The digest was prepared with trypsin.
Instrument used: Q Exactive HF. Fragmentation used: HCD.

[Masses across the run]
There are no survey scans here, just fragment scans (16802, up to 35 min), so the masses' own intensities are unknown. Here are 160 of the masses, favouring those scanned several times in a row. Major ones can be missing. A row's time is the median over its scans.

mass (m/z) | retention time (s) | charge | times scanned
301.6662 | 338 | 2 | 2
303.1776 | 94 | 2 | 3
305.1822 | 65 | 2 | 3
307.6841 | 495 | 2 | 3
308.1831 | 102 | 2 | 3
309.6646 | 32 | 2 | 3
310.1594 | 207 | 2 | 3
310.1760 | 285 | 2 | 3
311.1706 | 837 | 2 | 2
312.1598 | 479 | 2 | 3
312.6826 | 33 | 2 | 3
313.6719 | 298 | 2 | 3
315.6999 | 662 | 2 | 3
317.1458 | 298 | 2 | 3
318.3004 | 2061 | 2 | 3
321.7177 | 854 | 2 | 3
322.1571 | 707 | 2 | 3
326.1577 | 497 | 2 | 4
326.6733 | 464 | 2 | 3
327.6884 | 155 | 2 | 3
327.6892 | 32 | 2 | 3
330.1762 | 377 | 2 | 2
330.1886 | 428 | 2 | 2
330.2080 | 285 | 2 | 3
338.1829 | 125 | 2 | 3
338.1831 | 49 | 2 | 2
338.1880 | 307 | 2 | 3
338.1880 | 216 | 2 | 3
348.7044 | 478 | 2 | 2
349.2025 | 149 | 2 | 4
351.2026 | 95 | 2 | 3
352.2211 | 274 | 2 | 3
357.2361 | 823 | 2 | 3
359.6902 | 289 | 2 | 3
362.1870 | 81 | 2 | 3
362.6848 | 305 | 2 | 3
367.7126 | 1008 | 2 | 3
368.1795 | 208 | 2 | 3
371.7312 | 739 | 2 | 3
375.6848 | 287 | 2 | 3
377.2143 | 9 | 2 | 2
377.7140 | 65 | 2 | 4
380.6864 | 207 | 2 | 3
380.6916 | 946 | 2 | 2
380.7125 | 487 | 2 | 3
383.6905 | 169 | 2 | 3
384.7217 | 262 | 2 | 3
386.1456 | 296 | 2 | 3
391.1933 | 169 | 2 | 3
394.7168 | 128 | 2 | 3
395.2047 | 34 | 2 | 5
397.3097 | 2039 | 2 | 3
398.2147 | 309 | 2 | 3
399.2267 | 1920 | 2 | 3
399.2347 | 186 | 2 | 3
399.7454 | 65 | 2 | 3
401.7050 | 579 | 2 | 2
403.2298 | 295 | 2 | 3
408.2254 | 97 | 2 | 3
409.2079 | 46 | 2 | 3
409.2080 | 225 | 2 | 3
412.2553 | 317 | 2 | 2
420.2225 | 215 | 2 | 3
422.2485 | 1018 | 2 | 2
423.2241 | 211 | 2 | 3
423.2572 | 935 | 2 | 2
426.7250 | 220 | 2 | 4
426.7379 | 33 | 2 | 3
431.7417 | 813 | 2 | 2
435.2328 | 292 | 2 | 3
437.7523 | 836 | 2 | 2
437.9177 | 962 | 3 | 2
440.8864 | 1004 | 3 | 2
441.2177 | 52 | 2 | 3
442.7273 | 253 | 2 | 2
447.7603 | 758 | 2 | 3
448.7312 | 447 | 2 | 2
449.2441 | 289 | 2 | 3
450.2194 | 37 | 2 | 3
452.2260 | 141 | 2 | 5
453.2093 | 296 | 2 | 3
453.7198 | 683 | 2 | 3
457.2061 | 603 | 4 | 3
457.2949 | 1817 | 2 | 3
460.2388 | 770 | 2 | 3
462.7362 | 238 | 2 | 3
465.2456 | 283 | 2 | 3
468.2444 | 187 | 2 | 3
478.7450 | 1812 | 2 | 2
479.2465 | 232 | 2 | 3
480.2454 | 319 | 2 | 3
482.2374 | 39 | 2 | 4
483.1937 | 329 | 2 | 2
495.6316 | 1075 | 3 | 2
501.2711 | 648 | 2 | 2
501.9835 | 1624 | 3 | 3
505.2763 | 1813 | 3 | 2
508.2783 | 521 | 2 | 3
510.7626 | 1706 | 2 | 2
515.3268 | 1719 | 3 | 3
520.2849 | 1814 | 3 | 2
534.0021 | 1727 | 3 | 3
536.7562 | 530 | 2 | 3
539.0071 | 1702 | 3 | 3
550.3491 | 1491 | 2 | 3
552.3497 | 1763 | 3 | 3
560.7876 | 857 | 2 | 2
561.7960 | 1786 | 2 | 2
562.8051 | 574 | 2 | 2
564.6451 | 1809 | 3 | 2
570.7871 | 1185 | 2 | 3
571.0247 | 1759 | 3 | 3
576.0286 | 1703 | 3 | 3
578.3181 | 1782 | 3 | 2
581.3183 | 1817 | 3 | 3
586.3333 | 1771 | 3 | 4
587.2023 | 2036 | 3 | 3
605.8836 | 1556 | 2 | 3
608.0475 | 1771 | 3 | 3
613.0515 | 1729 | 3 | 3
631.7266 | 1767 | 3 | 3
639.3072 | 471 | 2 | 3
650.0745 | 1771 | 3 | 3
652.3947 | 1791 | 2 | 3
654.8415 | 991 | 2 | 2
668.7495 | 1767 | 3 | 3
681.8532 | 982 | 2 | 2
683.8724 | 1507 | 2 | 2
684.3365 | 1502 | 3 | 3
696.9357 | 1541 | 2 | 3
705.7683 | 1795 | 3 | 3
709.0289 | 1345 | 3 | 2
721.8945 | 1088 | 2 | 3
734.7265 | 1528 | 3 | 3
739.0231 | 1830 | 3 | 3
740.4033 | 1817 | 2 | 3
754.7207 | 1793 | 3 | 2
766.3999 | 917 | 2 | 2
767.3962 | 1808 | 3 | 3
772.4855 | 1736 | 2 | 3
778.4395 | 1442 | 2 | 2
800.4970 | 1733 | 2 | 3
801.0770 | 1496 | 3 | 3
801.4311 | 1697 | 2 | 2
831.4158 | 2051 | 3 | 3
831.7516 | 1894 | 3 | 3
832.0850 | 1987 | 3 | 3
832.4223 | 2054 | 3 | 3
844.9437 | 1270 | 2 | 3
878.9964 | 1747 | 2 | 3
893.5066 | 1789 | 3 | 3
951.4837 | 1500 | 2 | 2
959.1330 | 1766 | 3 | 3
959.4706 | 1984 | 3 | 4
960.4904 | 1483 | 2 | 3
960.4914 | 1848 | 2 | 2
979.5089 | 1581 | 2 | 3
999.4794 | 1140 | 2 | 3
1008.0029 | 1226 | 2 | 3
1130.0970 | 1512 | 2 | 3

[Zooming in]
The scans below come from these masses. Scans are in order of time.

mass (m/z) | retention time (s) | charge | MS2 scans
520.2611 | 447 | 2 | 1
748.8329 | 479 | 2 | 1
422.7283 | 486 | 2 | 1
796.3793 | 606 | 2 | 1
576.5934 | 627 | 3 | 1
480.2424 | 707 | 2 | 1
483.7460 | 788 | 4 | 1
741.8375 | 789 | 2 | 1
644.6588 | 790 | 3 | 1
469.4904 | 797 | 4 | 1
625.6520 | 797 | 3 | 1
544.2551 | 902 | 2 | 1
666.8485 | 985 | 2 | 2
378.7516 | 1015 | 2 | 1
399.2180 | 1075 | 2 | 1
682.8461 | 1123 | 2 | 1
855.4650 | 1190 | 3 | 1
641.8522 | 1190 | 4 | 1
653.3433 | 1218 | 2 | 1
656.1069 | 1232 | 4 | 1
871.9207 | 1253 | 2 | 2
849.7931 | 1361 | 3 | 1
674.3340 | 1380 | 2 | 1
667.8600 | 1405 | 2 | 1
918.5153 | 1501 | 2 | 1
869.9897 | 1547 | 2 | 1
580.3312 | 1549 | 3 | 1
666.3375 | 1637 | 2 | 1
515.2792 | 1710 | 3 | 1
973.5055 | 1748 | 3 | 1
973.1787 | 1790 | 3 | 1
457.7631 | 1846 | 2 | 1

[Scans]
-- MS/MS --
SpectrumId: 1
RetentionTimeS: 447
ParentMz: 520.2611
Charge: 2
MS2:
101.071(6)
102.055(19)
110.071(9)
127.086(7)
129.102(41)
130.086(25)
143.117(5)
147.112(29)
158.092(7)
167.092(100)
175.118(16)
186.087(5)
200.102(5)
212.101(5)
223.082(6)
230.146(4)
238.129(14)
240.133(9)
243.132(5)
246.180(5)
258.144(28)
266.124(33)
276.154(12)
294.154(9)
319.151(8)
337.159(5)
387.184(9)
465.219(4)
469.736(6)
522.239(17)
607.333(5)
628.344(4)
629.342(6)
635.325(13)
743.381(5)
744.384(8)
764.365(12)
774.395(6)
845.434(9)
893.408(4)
Peak annotations: 147.11 [y1 +K], 276.15 [y2 +E], 774.40 [y7], 845.43 [y8 +A], 266.12 [b2 +H[+57.0215]A], 337.16 [b3 +A], 465.22 [b4 +Q], 522.24 [b5 +G], 635.33 [b6 +L], 764.37 [b7 +E], 893.41 [b8 +E], 129.10 [y1-H2O], 130.09 [y1-NH3], 258.14 [y2-H2O], 387.18 [y3-H2O], 319.15 [b3-H2O], 167.09 [a1], 238.13 [a2], 607.33 [a6], 158.09 [internal QG-CO], 186.09 [internal QG], 200.10 [internal AQ], 243.13 [internal LE], 101.07 [immonium Q], 102.06 [immonium E], 110.07 [immonium H]
Match: H[+57.0215]AAQGLEEK, probability 0.70; [+57.0215]-HAAQGLEEK, probability 0.20
The fragments leave the site open.

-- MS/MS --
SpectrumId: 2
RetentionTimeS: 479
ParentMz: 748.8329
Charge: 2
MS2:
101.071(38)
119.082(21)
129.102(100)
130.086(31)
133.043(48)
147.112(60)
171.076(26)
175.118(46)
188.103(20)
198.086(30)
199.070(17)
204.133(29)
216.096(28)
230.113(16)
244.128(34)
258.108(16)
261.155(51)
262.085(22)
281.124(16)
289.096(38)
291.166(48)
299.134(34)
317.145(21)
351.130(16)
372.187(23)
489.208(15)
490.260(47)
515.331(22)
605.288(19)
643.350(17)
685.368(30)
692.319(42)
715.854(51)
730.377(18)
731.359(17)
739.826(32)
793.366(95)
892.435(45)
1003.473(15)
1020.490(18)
Peak annotations: 147.11 [y1 +K], 261.16 [y2 +N], 490.26 [y4 +TQ], 605.29 [y5 +D], 692.32 [y6 +S], 793.37 [y7 +T], 892.44 [y8 +V], 1020.49 [y9 +Q], 216.10 [b2 +QS], 317.15 [b3 +T], 129.10 [y1-H2O], 130.09 [y1-NH3], 244.13 [y2-NH3], 372.19 [y3-NH3], 1003.47 [y9-NH3], 198.09 [b2-H2O], 199.07 [b2-NH3], 299.13 [b3-H2O], 101.07 [a1], 188.10 [a2], 739.83 [p-H2O++], 230.11 [internal TQ], 262.09 [internal TC[+57.0215]], 289.10 [internal C[+57.0215]Q], 489.21 [internal TC[+57.0215]QV], 133.04 [immonium C(cam)]
Match: QSTC[+57.0215]QVTSDTQNK, probability 0.99

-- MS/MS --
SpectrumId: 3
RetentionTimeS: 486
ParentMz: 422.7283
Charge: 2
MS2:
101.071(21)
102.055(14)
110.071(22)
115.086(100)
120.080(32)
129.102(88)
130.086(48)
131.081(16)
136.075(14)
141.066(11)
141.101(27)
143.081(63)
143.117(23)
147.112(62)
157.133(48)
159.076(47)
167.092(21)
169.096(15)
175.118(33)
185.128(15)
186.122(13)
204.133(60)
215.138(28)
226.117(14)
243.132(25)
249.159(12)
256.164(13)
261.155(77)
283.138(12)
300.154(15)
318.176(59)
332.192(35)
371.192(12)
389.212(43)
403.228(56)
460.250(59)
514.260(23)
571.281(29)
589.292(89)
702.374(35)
Peak annotations: 147.11 [y1 +K], 204.13 [y2 +G], 261.16 [y3 +G], 332.19 [y4 +A], 403.23 [y5 +A], 589.29 [y6 +E[+57.0215]], 702.37 [y7 +I], 143.08 [b2 +AA], 256.16 [b3 +I], 129.10 [y1-H2O], 130.09 [y1-NH3], 186.12 [y2-H2O], 571.28 [y6-H2O], 115.09 [a2], 157.13 [internal AI-CO], 185.13 [internal AI], 300.15 [internal IE[+57.0215]], 371.19 [internal AIE[+57.0215]]
Match: AAIE[+57.0215]AAGGK, probability 0.70

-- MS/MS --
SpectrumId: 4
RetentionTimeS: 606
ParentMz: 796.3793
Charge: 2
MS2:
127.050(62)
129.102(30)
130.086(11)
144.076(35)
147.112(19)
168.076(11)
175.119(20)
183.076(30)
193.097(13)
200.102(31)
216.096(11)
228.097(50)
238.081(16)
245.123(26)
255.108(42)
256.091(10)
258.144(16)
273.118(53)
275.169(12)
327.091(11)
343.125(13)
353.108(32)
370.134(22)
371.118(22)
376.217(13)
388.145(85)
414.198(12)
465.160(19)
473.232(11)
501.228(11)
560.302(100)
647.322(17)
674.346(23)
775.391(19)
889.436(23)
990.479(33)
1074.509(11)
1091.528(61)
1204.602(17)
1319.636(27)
Peak annotations: 175.12 [y1 +R], 1091.53 [y8], 1204.60 [y9 +I], 1319.64 [y10 +D], 273.12 [b2 +[+57.0215]-NT], 388.15 [b3 +D], 501.23 [b4 +I], 1074.51 [y8-NH3], 255.11 [b2-H2O], 256.09 [b2-NH3], 370.13 [b3-H2O], 371.12 [b3-NH3], 144.08 [a1], 245.12 [a2], 473.23 [a4]
Match: [+57.0215]-NTDINFDQQQRR, probability 0.40

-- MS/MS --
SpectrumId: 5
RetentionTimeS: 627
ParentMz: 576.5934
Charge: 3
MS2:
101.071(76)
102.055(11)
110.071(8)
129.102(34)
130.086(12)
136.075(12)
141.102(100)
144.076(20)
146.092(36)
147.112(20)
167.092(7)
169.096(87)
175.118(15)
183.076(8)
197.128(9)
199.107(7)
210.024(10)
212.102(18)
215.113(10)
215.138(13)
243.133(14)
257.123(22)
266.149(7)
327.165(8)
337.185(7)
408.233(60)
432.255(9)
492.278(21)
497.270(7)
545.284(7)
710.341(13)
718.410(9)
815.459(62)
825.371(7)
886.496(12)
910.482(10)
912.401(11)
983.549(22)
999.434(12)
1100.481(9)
Peak annotations: 147.11 [y1 +K], 432.26 [y3 +RE], 710.34 [y5 +YD], 825.37 [y6 +D], 912.40 [y7 +S], 999.43 [y8 +S], 1100.48 [y9 +T], 257.12 [b2 +[+57.0215]-AQ], 129.10 [y1-H2O], 130.09 [y1-NH3], 101.07 [a1], 102.06 [immonium E], 136.08 [immonium Y]
Match: [+57.0215]-AQIEETSSDYDREK, probability 0.70

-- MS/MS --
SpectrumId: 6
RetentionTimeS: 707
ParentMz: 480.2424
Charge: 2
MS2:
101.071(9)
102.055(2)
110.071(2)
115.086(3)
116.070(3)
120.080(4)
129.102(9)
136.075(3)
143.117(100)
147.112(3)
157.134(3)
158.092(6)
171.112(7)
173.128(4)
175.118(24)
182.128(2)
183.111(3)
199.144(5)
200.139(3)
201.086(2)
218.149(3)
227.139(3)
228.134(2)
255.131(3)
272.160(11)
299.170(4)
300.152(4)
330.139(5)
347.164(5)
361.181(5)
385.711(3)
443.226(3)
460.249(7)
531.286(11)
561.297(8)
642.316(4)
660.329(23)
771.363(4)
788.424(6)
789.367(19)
Peak annotations: 175.12 [y1 +R], 347.16 [y3 +GD], 460.25 [y4 +L], 531.29 [y5 +A], 660.33 [y6 +E], 789.37 [y7 +E], 171.11 [b1 +[+57.0215]-I], 300.15 [b2 +E], 158.09 [y1-NH3], 330.14 [y3-NH3], 443.23 [y4-NH3], 642.32 [y6-H2O], 771.36 [y7-H2O], 143.12 [a1], 272.16 [a2], 201.09 [internal EA], 102.06 [immonium E]
Match: [+57.0215]-IEEALGDR, probability 0.90

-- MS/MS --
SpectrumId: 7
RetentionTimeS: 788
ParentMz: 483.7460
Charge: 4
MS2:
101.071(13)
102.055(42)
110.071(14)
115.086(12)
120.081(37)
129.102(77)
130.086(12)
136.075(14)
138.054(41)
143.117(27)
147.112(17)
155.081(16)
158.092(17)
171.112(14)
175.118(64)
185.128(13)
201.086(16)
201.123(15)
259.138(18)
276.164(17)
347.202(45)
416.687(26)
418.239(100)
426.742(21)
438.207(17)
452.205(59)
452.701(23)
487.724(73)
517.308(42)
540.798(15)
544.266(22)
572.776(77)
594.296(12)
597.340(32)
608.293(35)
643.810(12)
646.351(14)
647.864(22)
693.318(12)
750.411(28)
Peak annotations: 175.12 [y1 +R], 276.16 [y2 +T], 347.20 [y3 +A], 418.24 [y4 +A], 517.31 [y5 +V], 646.35 [y6 +E], 416.69 [b8++], 452.21 [b9++ +A], 487.72 [b10++ +A], 544.27 [b11++ +L], 572.78 [b12++ +G], 608.29 [b13++ +A], 643.81 [b14++ +A], 101.07 [a1], 158.09 [a2], 259.14 [a3], 143.12 [internal LG-CO], 171.11 [internal LG], 185.13 [internal AL], 201.09 [internal AE], 102.06 [immonium E], 110.07 [immonium H]
Match: [+57.0215]-AGTHDVHGAALGAAEVAATR, probability 0.35; AGTHDVH[+57.0215]GAALGAAEVAATR, probability 0.20; AGTH[+57.0215]DVHGAALGAAEVAATR, probability 0.15
The fragments leave the site open.

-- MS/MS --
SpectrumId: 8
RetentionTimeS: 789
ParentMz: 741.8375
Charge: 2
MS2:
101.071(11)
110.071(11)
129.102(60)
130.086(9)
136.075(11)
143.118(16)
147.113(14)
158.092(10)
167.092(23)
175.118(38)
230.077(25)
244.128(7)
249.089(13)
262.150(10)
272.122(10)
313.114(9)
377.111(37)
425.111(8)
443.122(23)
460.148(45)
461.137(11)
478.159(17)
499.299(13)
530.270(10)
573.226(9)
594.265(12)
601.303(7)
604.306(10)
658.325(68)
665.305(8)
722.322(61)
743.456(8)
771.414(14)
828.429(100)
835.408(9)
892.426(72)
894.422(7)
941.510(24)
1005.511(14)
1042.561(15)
Peak annotations: 175.12 [y1 +R], 262.15 [y2 +S], 594.27 [y5 +GQM[+15.9949]], 665.31 [y6 +A], 722.32 [y7 +G], 835.41 [y8 +I], 892.43 [y9 +G], 1005.51 [y10 +I], 230.08 [b2 +DN], 377.11 [b3 +M[+15.9949]], 478.16 [b4 +T], 158.09 [y1-NH3], 530.27 [y5-CH4SO], 601.30 [y6-CH4SO], 658.33 [y7-CH4SO], 771.41 [y8-CH4SO], 828.43 [y9-CH4SO], 941.51 [y10-CH4SO], 1042.56 [y11-CH4SO], 313.11 [b3-CH4SO], 460.15 [b4-H2O], 461.14 [b4-NH3], 573.23 [b5-H2O], 249.09 [internal M[+15.9949]T], 101.07 [immonium Q]
Match: DNM[+15.9949]TIGIGAGQM[+15.9949]SR, probability 0.99

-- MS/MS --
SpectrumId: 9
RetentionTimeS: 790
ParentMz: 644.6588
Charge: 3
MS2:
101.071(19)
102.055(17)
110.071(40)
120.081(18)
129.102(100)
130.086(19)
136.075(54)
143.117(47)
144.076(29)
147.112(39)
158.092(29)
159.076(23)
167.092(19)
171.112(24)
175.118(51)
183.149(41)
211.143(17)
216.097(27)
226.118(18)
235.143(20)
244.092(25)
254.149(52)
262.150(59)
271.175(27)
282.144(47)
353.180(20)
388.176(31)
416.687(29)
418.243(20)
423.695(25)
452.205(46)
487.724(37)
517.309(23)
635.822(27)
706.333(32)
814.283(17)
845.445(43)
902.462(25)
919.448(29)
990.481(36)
Peak annotations: 175.12 [y1 +R], 418.24 [y4 +AAT], 517.31 [y5 +V], 845.45 [y9], 902.46 [y18++], 388.18 [b7++], 416.69 [b8++ +G], 452.21 [b9++ +A], 487.72 [b10++ +A], 158.09 [y1-NH3], 101.07 [a2], 102.06 [immonium E], 110.07 [immonium H]
Match: AGTH[+57.0215]DVHGAALGAAEVAATR, probability 0.15; AGTHDVH[+57.0215]GAALGAAEVAATR, probability 0.15; [+57.0215]-AGTHDVHGAALGAAEVAATR, probability 0.10
The fragments leave the site open.

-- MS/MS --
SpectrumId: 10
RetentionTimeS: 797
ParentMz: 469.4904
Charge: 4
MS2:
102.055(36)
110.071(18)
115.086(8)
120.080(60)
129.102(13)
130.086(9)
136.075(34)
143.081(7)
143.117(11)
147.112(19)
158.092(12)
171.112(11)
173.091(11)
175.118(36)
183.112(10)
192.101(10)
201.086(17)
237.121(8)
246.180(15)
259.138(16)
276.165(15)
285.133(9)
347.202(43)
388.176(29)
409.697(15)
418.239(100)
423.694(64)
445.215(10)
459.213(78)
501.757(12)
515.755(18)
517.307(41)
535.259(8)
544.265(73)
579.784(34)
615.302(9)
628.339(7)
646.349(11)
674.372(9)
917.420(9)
Peak annotations: 175.12 [y1 +R], 276.17 [y2 +T], 347.20 [y3 +A], 418.24 [y4 +A], 517.31 [y5 +V], 646.35 [y6 +E], 388.18 [b8++], 423.69 [b9++ +A], 917.42 [b10 +A], 459.21 [b10++], 515.76 [b11++ +L], 544.27 [b12++ +G], 579.78 [b13++ +A], 615.30 [b14++ +A], 158.09 [y1-NH3], 259.14 [y2-NH3], 628.34 [y6-H2O], 535.26 [b12-H2O++], 115.09 [internal AA-CO], 143.08 [internal AA], 143.12 [internal LG-CO], 171.11 [internal LG], 173.09 [internal AT], 201.09 [internal AE], 102.06 [immonium E], 110.07 [immonium H]
Match: AGTHDVHGAALGAAEVAATR, probability 0.99

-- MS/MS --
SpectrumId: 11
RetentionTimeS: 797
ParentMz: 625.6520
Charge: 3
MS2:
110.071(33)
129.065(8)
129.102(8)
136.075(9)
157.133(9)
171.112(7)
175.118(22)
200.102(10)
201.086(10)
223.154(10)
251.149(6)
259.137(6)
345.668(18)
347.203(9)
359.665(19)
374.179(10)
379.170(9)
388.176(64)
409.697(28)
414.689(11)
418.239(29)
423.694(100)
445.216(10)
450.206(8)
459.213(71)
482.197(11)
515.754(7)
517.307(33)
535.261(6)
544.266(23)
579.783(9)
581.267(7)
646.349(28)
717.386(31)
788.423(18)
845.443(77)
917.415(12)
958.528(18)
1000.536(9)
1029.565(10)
Same neutral mass as scan 10, at another charge and at about the same time. The peaks in common include that scan's b11++, b12++, b13++, y1, y3, y4, y5 and y6.
Peak annotations: 175.12 [y1 +R], 347.20 [y3 +AT], 418.24 [y4 +A], 517.31 [y5 +V], 646.35 [y6 +E], 717.39 [y7 +A], 788.42 [y8 +A], 845.44 [y9 +G], 958.53 [y10 +L], 1029.57 [y11 +A], 129.07 [b2 +AG], 482.20 [b5 +THD], 581.27 [b6 +V], 359.67 [b7++ +H], 388.18 [b8++ +G], 423.69 [b9++ +A], 917.42 [b10 +A], 459.21 [b10++], 515.75 [b11++ +L], 544.27 [b12++ +G], 579.78 [b13++ +A], 259.14 [y2-NH3], 379.17 [b8-H2O++], 414.69 [b9-H2O++], 450.21 [b10-H2O++], 535.26 [b12-H2O++], 171.11 [internal LG], 200.10 [internal GAA], 201.09 [internal AE], 110.07 [immonium H]
Match: AGTHDVHGAALGAAEVAATR, probability 0.99

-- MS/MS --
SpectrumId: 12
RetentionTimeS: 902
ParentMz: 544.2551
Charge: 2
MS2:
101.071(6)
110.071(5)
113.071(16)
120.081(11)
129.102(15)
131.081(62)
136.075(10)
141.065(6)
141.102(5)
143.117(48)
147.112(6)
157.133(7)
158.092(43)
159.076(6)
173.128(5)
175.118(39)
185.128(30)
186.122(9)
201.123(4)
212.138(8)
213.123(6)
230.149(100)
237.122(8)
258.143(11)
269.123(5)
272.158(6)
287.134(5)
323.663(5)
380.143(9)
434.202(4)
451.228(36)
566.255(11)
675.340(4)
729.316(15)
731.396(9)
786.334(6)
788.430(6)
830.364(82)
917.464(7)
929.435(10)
Peak annotations: 175.12 [y1 +R], 451.23 [y3 +FE], 566.26 [y4 +D], 729.32 [y5 +Y], 830.36 [y6 +T], 929.44 [y7 +V], 159.08 [b1 +[+57.0215]-T], 258.14 [b2 +V], 158.09 [y1-NH3], 287.13 [y2-NH3], 434.20 [y3-NH3], 131.08 [a1], 230.15 [a2], 173.13 [internal VT-CO], 201.12 [internal VT], 380.14 [internal TYD], 120.08 [immonium F], 136.08 [immonium Y]
Match: [+57.0215]-TVTYDFER, probability 0.85

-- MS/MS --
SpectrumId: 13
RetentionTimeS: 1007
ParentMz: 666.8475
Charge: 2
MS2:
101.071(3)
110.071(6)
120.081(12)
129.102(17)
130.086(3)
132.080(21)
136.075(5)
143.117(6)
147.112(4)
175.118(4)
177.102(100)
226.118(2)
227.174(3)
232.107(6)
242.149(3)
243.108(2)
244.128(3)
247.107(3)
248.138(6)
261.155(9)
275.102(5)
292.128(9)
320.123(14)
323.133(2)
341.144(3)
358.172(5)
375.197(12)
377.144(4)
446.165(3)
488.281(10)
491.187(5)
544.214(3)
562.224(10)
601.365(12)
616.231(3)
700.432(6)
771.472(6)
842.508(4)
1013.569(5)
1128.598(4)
Peak annotations: 147.11 [y1 +K], 261.16 [y2 +N], 375.20 [y3 +N], 488.28 [y4 +L], 601.37 [y5 +L], 700.43 [y6 +V], 771.47 [y7 +A], 842.51 [y8 +A], 1013.57 [y10 +GN], 1128.60 [y11 +D], 320.12 [b2 +[+57.0215]-FD], 377.14 [b3 +G], 491.19 [b4 +N], 562.22 [b5 +A], 129.10 [y1-H2O], 130.09 [y1-NH3], 244.13 [y2-NH3], 358.17 [y3-NH3], 544.21 [b5-H2O], 616.23 [b6-NH3], 177.10 [a1], 292.13 [a2], 227.17 [internal LL], 242.15 [internal AAV], 243.11 [internal GNA], 120.08 [immonium F]
Match: [+57.0215]-FDGNAAVLLNNK, probability 0.85

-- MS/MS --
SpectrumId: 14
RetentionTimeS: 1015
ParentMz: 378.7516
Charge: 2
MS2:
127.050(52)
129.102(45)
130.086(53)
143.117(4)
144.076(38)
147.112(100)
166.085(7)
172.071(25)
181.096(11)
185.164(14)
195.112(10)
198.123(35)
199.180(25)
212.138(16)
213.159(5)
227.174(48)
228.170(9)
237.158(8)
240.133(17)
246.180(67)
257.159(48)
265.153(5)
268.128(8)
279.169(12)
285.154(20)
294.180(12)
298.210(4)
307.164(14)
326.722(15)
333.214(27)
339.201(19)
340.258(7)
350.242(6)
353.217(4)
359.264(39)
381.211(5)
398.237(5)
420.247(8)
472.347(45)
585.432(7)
Peak annotations: 147.11 [y1 +K], 246.18 [y2 +V], 359.26 [y3 +L], 472.35 [y4 +I], 350.24 [y6++ +IN], 285.15 [b3 +GIN], 398.24 [b4 +I], 129.10 [y1-H2O], 130.09 [y1-NH3], 228.17 [y2-H2O], 268.13 [b3-NH3], 381.21 [b4-NH3], 143.12 [a2], 257.16 [a3], 185.16 [internal LV-CO], 199.18 [internal IL-CO], 213.16 [internal LV], 227.17 [internal IL]
Match: GINILVK, probability 0.80

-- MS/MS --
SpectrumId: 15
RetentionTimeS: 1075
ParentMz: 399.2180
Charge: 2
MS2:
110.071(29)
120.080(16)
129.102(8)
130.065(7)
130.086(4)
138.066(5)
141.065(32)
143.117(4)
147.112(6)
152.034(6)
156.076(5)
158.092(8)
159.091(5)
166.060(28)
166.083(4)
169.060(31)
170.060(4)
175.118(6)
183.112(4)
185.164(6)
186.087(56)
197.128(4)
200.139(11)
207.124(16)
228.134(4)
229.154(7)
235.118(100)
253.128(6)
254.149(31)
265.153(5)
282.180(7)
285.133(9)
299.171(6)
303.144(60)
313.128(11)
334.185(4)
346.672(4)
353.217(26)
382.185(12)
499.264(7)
Peak annotations: no assignments
Match: unknown

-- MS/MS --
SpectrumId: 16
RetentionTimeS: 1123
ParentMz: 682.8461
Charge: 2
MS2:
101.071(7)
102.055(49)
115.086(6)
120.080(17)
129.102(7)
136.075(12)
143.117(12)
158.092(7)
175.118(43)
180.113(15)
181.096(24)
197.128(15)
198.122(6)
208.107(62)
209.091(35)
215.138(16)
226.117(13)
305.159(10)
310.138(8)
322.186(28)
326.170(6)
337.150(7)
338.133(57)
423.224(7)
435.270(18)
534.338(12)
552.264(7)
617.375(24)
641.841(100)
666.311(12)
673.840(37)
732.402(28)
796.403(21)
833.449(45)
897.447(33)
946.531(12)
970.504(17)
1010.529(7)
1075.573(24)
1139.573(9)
Peak annotations: 175.12 [y1 +R], 322.19 [y2 +F], 435.27 [y3 +I], 534.34 [y4 +V], 796.40 [y6 +DM[+15.9949]], 897.45 [y7 +T], 1010.53 [y8 +L], 1139.57 [y9 +E], 226.12 [b2 +QP], 158.09 [y1-NH3], 305.16 [y2-NH3], 617.38 [y5-CH4SO], 732.40 [y6-CH4SO], 833.45 [y7-CH4SO], 946.53 [y8-CH4SO], 1075.57 [y9-CH4SO], 208.11 [b2-H2O], 209.09 [b2-NH3], 337.15 [b3-H2O], 338.13 [b3-NH3], 552.26 [b5-NH3], 666.31 [b6-H2O], 101.07 [a1], 198.12 [a2], 673.84 [p-H2O++], 197.13 [internal LT-H2O], 215.14 [internal LT], 102.06 [immonium E], 120.08 [immonium F]
Match: QPELTDM[+15.9949]VIFR, probability 0.99

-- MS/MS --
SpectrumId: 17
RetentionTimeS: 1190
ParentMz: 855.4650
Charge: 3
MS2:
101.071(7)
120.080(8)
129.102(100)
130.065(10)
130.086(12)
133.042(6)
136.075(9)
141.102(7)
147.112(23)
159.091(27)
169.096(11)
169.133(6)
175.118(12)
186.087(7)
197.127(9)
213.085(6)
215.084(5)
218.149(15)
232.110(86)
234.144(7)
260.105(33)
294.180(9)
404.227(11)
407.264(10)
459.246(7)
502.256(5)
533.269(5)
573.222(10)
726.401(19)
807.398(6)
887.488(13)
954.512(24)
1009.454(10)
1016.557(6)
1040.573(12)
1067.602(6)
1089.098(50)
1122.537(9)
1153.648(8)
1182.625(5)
Peak annotations: 147.11 [y1 +K], 218.15 [y2 +A], 404.23 [y3 +W], 533.27 [y4 +E], 1040.57 [y19++], 1089.10 [y20++ +P], 726.40 [y20+++], 260.11 [b2 +C[+57.0215]V], 1016.56 [b19++], 129.10 [y1-H2O], 130.09 [y1-NH3], 133.04 [a1], 232.11 [a2], 169.13 [internal PV-CO], 197.13 [internal PV], 294.18 [internal PPV], 407.26 [internal PPVI], 159.09 [immonium W]
Match: C[+57.0215]VKPPVIIGDVSRPEAITVEWAK, probability 0.90

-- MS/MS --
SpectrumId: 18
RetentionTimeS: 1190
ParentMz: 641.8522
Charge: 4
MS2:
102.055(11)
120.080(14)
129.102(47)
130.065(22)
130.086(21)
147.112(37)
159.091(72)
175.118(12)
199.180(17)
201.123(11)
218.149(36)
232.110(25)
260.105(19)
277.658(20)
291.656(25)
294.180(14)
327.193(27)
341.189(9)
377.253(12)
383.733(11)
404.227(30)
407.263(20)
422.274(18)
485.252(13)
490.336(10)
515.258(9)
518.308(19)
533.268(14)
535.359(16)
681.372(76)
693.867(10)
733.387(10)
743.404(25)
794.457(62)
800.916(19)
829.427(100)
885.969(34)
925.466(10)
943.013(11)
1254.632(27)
The same neutral mass as scan 17, in a different charge state and at about the same time. The peaks in common include scan 17's b2, y1, y2, y3 and y4.
Peak annotations: 147.11 [y1 +K], 218.15 [y2 +A], 404.23 [y3 +W], 533.27 [y4 +E], 733.39 [y6 +TV], 693.87 [y12++], 743.40 [y13++ +V], 800.92 [y14++ +D], 829.43 [y15++ +G], 885.97 [y16++ +I], 260.11 [b2 +C[+57.0215]V], 485.25 [b4 +KP], 291.66 [b5++ +P], 681.37 [b6 +V], 341.19 [b6++], 794.46 [b7 +I], 129.10 [y1-H2O], 130.09 [y1-NH3], 201.12 [y2-NH3], 515.26 [y4-H2O], 232.11 [a2], 294.18 [internal PPV], 407.26 [internal PPVI], 422.27 [internal VKPP], 102.06 [immonium E], 159.09 [immonium W]
Match: C[+57.0215]VKPPVIIGDVSRPEAITVEWAK, probability 0.99

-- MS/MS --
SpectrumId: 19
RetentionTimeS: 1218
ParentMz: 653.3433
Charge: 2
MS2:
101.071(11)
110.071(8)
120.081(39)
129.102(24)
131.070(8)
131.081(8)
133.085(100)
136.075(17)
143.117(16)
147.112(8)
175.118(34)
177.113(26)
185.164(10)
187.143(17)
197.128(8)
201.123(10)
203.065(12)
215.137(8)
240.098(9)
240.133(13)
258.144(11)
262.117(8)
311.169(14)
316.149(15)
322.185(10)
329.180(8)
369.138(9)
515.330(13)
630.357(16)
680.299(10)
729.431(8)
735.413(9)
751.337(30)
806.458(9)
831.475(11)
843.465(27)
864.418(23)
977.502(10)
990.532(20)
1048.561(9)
Peak annotations: 175.12 [y1 +R], 680.30 [y6], 751.34 [y7 +A], 864.42 [y8 +I], 977.50 [y9 +L], 258.14 [b3 +GVT], 329.18 [b4 +A], 240.13 [b3-H2O], 311.17 [b4-H2O], 129.10 [a2]
Match: GVTALIAMTESGR, probability 0.99

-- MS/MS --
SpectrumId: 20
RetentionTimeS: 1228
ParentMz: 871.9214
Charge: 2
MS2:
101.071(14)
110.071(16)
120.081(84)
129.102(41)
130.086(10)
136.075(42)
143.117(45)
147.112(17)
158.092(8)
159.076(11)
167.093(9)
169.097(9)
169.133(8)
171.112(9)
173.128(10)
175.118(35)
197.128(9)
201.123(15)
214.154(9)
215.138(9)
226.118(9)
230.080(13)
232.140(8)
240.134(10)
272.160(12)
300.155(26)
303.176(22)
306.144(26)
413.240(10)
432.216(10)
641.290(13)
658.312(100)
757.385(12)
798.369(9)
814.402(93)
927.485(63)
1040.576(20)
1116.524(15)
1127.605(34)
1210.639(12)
Peak annotations: 175.12 [y1 +R], 303.18 [y2 +Q], 432.22 [y3 +E], 658.31 [y5 +PE], 757.39 [y6 +V], 814.40 [y7 +G], 927.49 [y8 +I], 1040.58 [y9 +L], 1127.61 [y10 +S], 159.08 [b2 +TG], 306.14 [b3 +F], 158.09 [y1-NH3], 641.29 [y5-NH3], 1210.64 [y11-CH4SO], 143.12 [internal IG-CO], 169.13 [internal VP-CO], 171.11 [internal IG], 173.13 [internal SL-CO], 197.13 [internal VP], 201.12 [internal SL], 101.07 [immonium Q], 120.08 [immonium F], 136.08 [immonium Y]
Match: TGFYM[+15.9949]SLIGVPEEQR, probability 0.99

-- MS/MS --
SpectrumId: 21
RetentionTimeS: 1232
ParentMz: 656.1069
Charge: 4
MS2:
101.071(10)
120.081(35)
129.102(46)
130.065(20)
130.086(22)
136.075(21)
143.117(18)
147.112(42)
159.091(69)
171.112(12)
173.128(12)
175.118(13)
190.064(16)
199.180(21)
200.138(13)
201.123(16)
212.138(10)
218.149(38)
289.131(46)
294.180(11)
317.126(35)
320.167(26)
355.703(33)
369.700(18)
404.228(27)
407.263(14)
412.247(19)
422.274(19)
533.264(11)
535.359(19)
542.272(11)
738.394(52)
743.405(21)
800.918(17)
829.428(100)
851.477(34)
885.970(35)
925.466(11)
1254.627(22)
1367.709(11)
Relative to scan 18, this peptide measures about 57.02 Da heavier. The peaks in common include scan 18's y1, y2, y3, y4, y13++, y14++, y15++ and y16++. Shifted by that mass, divided by the ion's charge: that scan's b2 to 317.13, b4 to 542.27, b5++ to 320.17, b6 to 738.39, b6++ to 369.70.
Peak annotations: 147.11 [y1 +K], 218.15 [y2 +A], 404.23 [y3 +W], 533.26 [y4 +E], 743.41 [y13++], 800.92 [y14++ +D], 829.43 [y15++ +G], 885.97 [y16++ +I], 317.13 [b2 +[+57.0215]-C[+57.0215]V], 542.27 [b4 +KP], 320.17 [b5++ +P], 738.39 [b6 +V], 369.70 [b6++], 851.48 [b7 +I], 129.10 [y1-H2O], 130.09 [y1-NH3], 200.14 [y2-H2O], 201.12 [y2-NH3], 190.06 [a1], 289.13 [a2], 143.12 [internal IG-CO], 171.11 [internal IG], 294.18 [internal PPV], 407.26 [internal PPVI], 422.27 [internal VKPP], 159.09 [immonium W]
Match: [+57.0215]-C[+57.0215]VKPPVIIGDVSRPEAITVEWAK, probability 0.75

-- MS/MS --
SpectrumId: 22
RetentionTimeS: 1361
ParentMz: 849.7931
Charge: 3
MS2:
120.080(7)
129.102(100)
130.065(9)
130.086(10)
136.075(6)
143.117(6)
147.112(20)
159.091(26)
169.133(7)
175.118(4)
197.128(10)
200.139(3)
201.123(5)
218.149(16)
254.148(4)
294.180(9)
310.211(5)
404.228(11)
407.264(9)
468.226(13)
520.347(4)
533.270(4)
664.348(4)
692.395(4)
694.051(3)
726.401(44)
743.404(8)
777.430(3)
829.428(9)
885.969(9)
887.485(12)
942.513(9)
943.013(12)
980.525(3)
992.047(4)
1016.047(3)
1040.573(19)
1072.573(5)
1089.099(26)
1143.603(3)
Against scan 17, the neutral mass is about 17.02 Da lighter. The peaks in common include scan 17's y1, y2, y3, y4, y19++, y20++ and y20+++.
Peak annotations: 147.11 [y1 +K], 218.15 [y2 +A], 404.23 [y3 +W], 533.27 [y4 +E], 1143.60 [y10], 743.40 [y13++ +VSR], 829.43 [y15++ +GD], 885.97 [y16++ +I], 942.51 [y17++ +I], 992.05 [y18++ +V], 1040.57 [y19++ +P], 1089.10 [y20++ +P], 726.40 [y20+++], 468.23 [b4], 664.35 [b6 +PV], 777.43 [b7 +I], 1072.57 [b20++], 129.10 [y1-H2O], 130.09 [y1-NH3], 200.14 [y2-H2O], 201.12 [y2-NH3], 169.13 [internal PV-CO], 197.13 [internal PV], 294.18 [internal PPV], 310.21 [internal PVI], 407.26 [internal PPVI], 520.35 [internal PPVII], 159.09 [immonium W], 943.01 [y17++ iso1]
Match: C[+39.9949]VKPPVIIGDVSRPEAITVEWAK, probability 0.70

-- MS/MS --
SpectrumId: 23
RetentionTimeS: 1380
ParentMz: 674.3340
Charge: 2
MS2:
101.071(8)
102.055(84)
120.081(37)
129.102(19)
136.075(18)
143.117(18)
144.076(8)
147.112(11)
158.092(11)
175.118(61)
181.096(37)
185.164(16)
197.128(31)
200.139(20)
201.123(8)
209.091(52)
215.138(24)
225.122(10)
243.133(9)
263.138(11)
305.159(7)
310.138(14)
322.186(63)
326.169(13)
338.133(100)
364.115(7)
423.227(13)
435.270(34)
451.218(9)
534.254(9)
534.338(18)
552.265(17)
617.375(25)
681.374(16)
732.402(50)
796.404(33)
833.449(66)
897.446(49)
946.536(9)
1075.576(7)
Compared with scan 16, the neutral mass is about 17.02 Da lighter. The peaks in common include scan 16's y1, y2, y3, y4, y6 and y7. Moved by the same mass: scan 16's b2 to 209.09.
Peak annotations: 175.12 [y1 +R], 322.19 [y2 +F], 435.27 [y3 +I], 534.34 [y4 +V], 681.37 [y5 +M[+15.9949]], 796.40 [y6 +D], 897.45 [y7 +T], 209.09 [b2 +[-17.0265]-QP], 338.13 [b3 +E], 451.22 [b4 +L], 552.27 [b5 +T], 158.09 [y1-NH3], 305.16 [y2-NH3], 617.38 [y5-CH4SO], 732.40 [y6-CH4SO], 833.45 [y7-CH4SO], 946.54 [y8-CH4SO], 1075.58 [y9-CH4SO], 534.25 [b5-H2O], 181.10 [a2], 310.14 [a3], 197.13 [internal LT-H2O], 215.14 [internal LT], 225.12 [internal EL-H2O], 243.13 [internal EL], 364.12 [internal TDM[+15.9949]], 101.07 [immonium Q], 102.06 [immonium E], 120.08 [immonium F]
Match: [-17.0265]-QPELTDM[+15.9949]VIFR, probability 0.99

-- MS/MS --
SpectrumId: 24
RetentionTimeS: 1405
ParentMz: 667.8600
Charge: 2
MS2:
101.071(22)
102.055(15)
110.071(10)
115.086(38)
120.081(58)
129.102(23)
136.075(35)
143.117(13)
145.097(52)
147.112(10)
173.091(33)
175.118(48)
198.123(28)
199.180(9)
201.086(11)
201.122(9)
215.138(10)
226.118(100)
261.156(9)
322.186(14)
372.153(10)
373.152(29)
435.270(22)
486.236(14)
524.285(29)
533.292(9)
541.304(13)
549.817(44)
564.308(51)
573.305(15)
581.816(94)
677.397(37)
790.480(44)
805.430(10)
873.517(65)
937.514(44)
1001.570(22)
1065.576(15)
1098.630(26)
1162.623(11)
Peak annotations: 175.12 [y1 +R], 322.19 [y2 +F], 435.27 [y3 +L], 564.31 [y4 +E], 677.40 [y5 +I], 790.48 [y6 +L], 937.51 [y7 +M[+15.9949]], 1065.58 [y8 +Q], 533.29 [y8++], 1162.62 [y9 +P], 581.82 [y9++], 173.09 [b2 +TA], 873.52 [y7-CH4SO], 1001.57 [y8-CH4SO], 524.29 [y8-H2O++], 1098.63 [y9-CH4SO], 549.82 [y9-CH4SO++], 573.31 [y9-NH3++], 145.10 [a2], 198.12 [internal PQ-CO], 226.12 [internal PQ], 373.15 [internal PQM[+15.9949]], 486.24 [internal PQM[+15.9949]L], 101.07 [immonium Q], 102.06 [immonium E], 120.08 [immonium F]
Match: TAPQM[+15.9949]LIELFR, probability 0.99

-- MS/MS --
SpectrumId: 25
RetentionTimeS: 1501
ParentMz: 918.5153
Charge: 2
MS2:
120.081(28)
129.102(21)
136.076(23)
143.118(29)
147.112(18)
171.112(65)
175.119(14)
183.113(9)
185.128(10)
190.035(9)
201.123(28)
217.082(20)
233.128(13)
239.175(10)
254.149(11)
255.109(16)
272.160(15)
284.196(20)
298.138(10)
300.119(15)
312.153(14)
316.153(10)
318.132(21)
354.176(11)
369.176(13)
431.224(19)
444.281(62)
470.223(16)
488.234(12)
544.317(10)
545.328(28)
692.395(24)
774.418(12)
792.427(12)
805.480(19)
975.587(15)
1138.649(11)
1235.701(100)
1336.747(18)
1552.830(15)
Peak annotations: 147.11 [y1 +K], 444.28 [y4 +PSL], 545.33 [y5 +T], 692.40 [y6 +F], 805.48 [y7 +L], 975.59 [y9 +GL], 1138.65 [y10 +Y], 1235.70 [y11 +P], 1336.75 [y12 +T], 1552.83 [y14 +SE], 171.11 [b2 +VA], 284.20 [b3 +I], 129.10 [y1-H2O], 143.12 [a2], 183.11 [internal IS-H2O], 185.13 [internal AI], 201.12 [internal IS], 217.08 [internal SE], 254.15 [internal AIS-H2O], 272.16 [internal AIS], 120.08 [immonium F], 136.08 [immonium Y]
Match: VAISETPYGLLFTPSLK, probability 0.90

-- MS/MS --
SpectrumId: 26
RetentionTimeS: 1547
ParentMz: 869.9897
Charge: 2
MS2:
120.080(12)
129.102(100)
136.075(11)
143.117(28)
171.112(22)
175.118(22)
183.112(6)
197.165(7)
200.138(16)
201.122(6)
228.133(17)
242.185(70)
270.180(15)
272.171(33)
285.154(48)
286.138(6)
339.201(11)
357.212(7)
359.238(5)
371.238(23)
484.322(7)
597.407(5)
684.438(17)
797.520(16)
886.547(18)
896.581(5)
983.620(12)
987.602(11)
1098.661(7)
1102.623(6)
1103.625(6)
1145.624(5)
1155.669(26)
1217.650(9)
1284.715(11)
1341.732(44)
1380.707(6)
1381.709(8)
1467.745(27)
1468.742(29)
Peak annotations: 175.12 [y1 +R], 272.17 [y2 +P], 371.24 [y3 +V], 484.32 [y4 +I], 597.41 [y5 +L], 684.44 [y6 +S], 797.52 [y7 +I], 896.58 [y8 +V], 983.62 [y9 +S], 1155.67 [y11 +GD], 1284.72 [y12 +E], 1341.73 [y13 +G], 171.11 [b2 +GI], 285.15 [b3 +N], 143.12 [a2], 183.11 [internal IS-H2O], 200.14 [internal IN-CO], 201.12 [internal IS], 228.13 [internal IN]
Match: GINLGEGDSVISLIVPR, probability 0.99

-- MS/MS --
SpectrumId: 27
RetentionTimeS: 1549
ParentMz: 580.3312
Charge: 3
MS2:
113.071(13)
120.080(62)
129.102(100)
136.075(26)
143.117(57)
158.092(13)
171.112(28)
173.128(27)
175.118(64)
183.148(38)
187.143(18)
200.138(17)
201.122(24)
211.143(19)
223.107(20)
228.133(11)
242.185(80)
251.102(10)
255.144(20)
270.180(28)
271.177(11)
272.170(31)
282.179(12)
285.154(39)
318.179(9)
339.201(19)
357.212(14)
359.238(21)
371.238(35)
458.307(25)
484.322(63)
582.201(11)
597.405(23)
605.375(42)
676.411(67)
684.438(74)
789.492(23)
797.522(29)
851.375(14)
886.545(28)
Same neutral mass as scan 26, in a different charge state and at about the same time. Recurring here: scan 26's b3, y1, y2, y3, y4, y5, y6 and y7.
Peak annotations: 175.12 [y1 +R], 272.17 [y2 +P], 371.24 [y3 +V], 484.32 [y4 +I], 597.41 [y5 +L], 684.44 [y6 +S], 797.52 [y7 +I], 171.11 [b2 +GI], 285.15 [b3 +N], 158.09 [y1-NH3], 255.14 [y2-NH3], 143.12 [a2]
Match: GINLGEGDSVISLIVPR, probability 0.90

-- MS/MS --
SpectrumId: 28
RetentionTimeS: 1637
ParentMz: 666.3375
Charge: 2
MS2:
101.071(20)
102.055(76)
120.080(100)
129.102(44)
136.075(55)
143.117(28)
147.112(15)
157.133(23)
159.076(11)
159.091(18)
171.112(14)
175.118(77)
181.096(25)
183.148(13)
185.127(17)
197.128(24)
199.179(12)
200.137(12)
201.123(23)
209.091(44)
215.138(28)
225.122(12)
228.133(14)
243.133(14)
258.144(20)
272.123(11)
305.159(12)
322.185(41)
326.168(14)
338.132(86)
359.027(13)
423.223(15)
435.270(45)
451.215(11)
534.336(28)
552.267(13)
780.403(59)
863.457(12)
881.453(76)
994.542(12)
Relative to scan 23, this peptide measures about 15.99 Da lighter. Recurring here: scan 23's b2, b3, b4, b5, y1, y2, y3 and y4. Shifted by that mass: that scan's y6 to 780.40, y7 to 881.45.
Peak annotations: 175.12 [y1 +R], 322.19 [y2 +F], 435.27 [y3 +I], 534.34 [y4 +V], 780.40 [y6 +DM], 881.45 [y7 +T], 994.54 [y8 +L], 209.09 [b2 +[-17.0265]-QP], 338.13 [b3 +E], 451.22 [b4 +L], 552.27 [b5 +T], 305.16 [y2-NH3], 181.10 [a2], 423.22 [a4], 197.13 [internal LT-H2O], 215.14 [internal LT], 225.12 [internal EL-H2O], 243.13 [internal EL], 101.07 [immonium Q], 102.06 [immonium E], 120.08 [immonium F]
Match: [-17.0265]-QPELTDMVIFR, probability 0.99

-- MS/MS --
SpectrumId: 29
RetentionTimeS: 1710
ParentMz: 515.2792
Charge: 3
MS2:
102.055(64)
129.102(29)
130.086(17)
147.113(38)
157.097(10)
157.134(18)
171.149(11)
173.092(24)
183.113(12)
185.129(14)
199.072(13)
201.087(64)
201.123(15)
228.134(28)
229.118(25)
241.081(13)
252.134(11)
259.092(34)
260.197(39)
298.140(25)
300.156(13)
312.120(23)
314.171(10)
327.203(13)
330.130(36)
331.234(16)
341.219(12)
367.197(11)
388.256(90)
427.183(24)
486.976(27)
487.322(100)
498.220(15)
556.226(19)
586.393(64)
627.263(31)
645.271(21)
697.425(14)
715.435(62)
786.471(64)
Peak annotations: 147.11 [y1 +K], 260.20 [y2 +L], 331.23 [y3 +A], 388.26 [y4 +G], 487.32 [y5 +V], 586.39 [y6 +V], 715.44 [y7 +E], 786.47 [y8 +A], 645.27 [b6], 129.10 [y1-H2O], 130.09 [y1-NH3], 697.43 [y7-H2O], 199.07 [b2-H2O], 298.14 [b3-H2O], 427.18 [b4-H2O], 556.23 [b5-H2O], 627.26 [b6-H2O], 102.06 [a1], 157.10 [internal VG], 157.13 [internal AL-CO], 173.09 [internal EA-CO], 185.13 [internal AL], 201.09 [internal EA], 201.12 [internal VE-CO], 228.13 [internal VGA], 229.12 [internal VE], 241.08 [internal EE-H2O], 259.09 [internal EE], 300.16 [internal AEV], 312.12 [internal EEA-H2O], 314.17 [internal EAL], 327.20 [internal VVGA], 330.13 [internal EEA], 341.22 [internal VGAL]
Match: ESVEEALAEVVGALK, probability 0.99

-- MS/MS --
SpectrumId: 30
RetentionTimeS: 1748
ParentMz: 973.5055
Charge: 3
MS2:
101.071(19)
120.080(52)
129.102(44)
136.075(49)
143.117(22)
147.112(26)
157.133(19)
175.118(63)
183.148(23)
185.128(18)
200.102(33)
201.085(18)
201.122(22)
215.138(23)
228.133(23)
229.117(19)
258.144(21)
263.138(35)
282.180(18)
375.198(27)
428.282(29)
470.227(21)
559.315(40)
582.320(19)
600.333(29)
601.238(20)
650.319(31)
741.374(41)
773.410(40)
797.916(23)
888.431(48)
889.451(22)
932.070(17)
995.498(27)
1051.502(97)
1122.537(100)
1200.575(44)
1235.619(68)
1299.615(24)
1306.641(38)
Peak annotations: 175.12 [y1 +R], 375.20 [y3 +AE], 559.32 [y5 +AI], 773.41 [y7 +VD], 888.43 [y8 +D], 1051.50 [y9 +Y], 1122.54 [y10 +A], 1235.62 [y11 +L], 200.10 [b2 +QA], 600.33 [b6], 1200.58 [b12], 470.23 [b5-NH3], 582.32 [b6-H2O], 101.07 [a1], 157.13 [internal LA-CO], 185.13 [internal LA], 201.09 [internal EA], 201.12 [internal VT], 215.14 [internal TL], 229.12 [internal IN[+0.9840]], 136.08 [immonium Y]
Match: QATSVIN[+0.9840]GIEADVVTLALAYDVDAIAER, probability 0.75

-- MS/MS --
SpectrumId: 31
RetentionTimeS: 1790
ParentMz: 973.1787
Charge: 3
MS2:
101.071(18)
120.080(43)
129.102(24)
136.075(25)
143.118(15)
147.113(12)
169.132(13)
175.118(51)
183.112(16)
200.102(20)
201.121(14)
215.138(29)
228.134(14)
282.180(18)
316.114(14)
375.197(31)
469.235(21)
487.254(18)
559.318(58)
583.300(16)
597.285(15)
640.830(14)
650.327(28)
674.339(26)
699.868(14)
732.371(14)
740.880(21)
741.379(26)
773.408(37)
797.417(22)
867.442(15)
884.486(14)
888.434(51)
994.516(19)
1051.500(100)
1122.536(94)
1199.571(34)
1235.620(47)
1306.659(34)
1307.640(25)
Peak annotations: 175.12 [y1 +R], 375.20 [y3 +AE], 559.32 [y5 +AI], 674.34 [y6 +D], 773.41 [y7 +V], 888.43 [y8 +D], 1051.50 [y9 +Y], 1122.54 [y10 +A], 1235.62 [y11 +L], 1306.66 [y12 +A], 200.10 [b2 +QA], 487.25 [b5 +TSV], 884.49 [b9], 1199.57 [b12 +EAD], 469.24 [b5-H2O], 583.30 [b6-NH3], 867.44 [b9-NH3], 101.07 [a1], 183.11 [internal VT-H2O], 201.12 [internal VT], 215.14 [internal TL], 228.13 [internal IN], 316.11 [internal EAD], 136.08 [immonium Y]
Match: QATSVINGIEADVVTLALAYDVDAIAER, probability 0.99

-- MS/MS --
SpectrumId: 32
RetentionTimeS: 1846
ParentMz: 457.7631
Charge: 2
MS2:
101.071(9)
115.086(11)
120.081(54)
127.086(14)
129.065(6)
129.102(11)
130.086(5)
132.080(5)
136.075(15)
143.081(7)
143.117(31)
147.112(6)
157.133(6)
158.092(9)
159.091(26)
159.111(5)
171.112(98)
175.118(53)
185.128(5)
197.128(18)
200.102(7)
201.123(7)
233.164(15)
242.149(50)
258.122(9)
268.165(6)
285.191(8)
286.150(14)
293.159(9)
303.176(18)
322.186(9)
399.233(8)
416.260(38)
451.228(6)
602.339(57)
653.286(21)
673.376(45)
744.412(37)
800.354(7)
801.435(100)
Peak annotations: 175.12 [y1 +R], 303.18 [y2 +Q], 416.26 [y3 +L], 602.34 [y4 +W], 673.38 [y5 +A], 744.41 [y6 +A], 801.44 [y7 +G], 171.11 [b2 +LG], 242.15 [b3 +A], 158.09 [y1-NH3], 286.15 [y2-NH3], 399.23 [y3-NH3], 293.16 [y4-NH3++], 143.12 [a2], 115.09 [internal AA-CO], 129.07 [internal GA], 143.08 [internal AA], 200.10 [internal GAA], 258.12 [internal AW], 101.07 [immonium Q], 159.09 [immonium W]
Match: LGAAWLQR, probability 0.99

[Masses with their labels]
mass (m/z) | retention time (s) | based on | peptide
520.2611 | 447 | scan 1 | H[+57.0215]AAQGLEEK (site uncertain)
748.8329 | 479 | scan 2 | QSTC[+57.0215]QVTSDTQNK
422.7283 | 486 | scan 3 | AAIE[+57.0215]AAGGK (uncertain)
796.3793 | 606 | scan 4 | [+57.0215]-NTDINFDQQQRR (only a guess)
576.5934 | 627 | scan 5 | [+57.0215]-AQIEETSSDYDREK (uncertain)
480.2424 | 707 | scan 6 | [+57.0215]-IEEALGDR
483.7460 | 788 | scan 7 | [+57.0215]-AGTHDVHGAALGAAEVAATR (only a guess)
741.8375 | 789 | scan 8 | DNM[+15.9949]TIGIGAGQM[+15.9949]SR
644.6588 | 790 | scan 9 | AGTH[+57.0215]DVHGAALGAAEVAATR (only a guess)
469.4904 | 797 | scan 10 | AGTHDVHGAALGAAEVAATR
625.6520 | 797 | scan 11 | AGTHDVHGAALGAAEVAATR
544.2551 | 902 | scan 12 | [+57.0215]-TVTYDFER
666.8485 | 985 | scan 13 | [+57.0215]-FDGNAAVLLNNK
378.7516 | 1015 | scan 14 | GINILVK (uncertain)
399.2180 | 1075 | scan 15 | unknown
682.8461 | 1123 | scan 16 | QPELTDM[+15.9949]VIFR
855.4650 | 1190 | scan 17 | C[+57.0215]VKPPVIIGDVSRPEAITVEWAK
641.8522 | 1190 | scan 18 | C[+57.0215]VKPPVIIGDVSRPEAITVEWAK
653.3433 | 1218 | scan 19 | GVTALIAMTESGR
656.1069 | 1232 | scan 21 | [+57.0215]-C[+57.0215]VKPPVIIGDVSRPEAITVEWAK (uncertain)
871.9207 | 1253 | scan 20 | TGFYM[+15.9949]SLIGVPEEQR
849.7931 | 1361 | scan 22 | C[+39.9949]VKPPVIIGDVSRPEAITVEWAK (uncertain)
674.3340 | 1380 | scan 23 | [-17.0265]-QPELTDM[+15.9949]VIFR
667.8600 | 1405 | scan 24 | TAPQM[+15.9949]LIELFR
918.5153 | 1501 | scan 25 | VAISETPYGLLFTPSLK
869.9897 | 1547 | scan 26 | GINLGEGDSVISLIVPR
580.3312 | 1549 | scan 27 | GINLGEGDSVISLIVPR
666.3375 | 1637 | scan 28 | [-17.0265]-QPELTDMVIFR
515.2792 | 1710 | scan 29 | ESVEEALAEVVGALK
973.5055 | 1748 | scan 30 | QATSVIN[+0.9840]GIEADVVTLALAYDVDAIAER (uncertain)
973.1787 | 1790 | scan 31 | QATSVINGIEADVVTLALAYDVDAIAER
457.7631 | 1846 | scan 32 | LGAAWLQR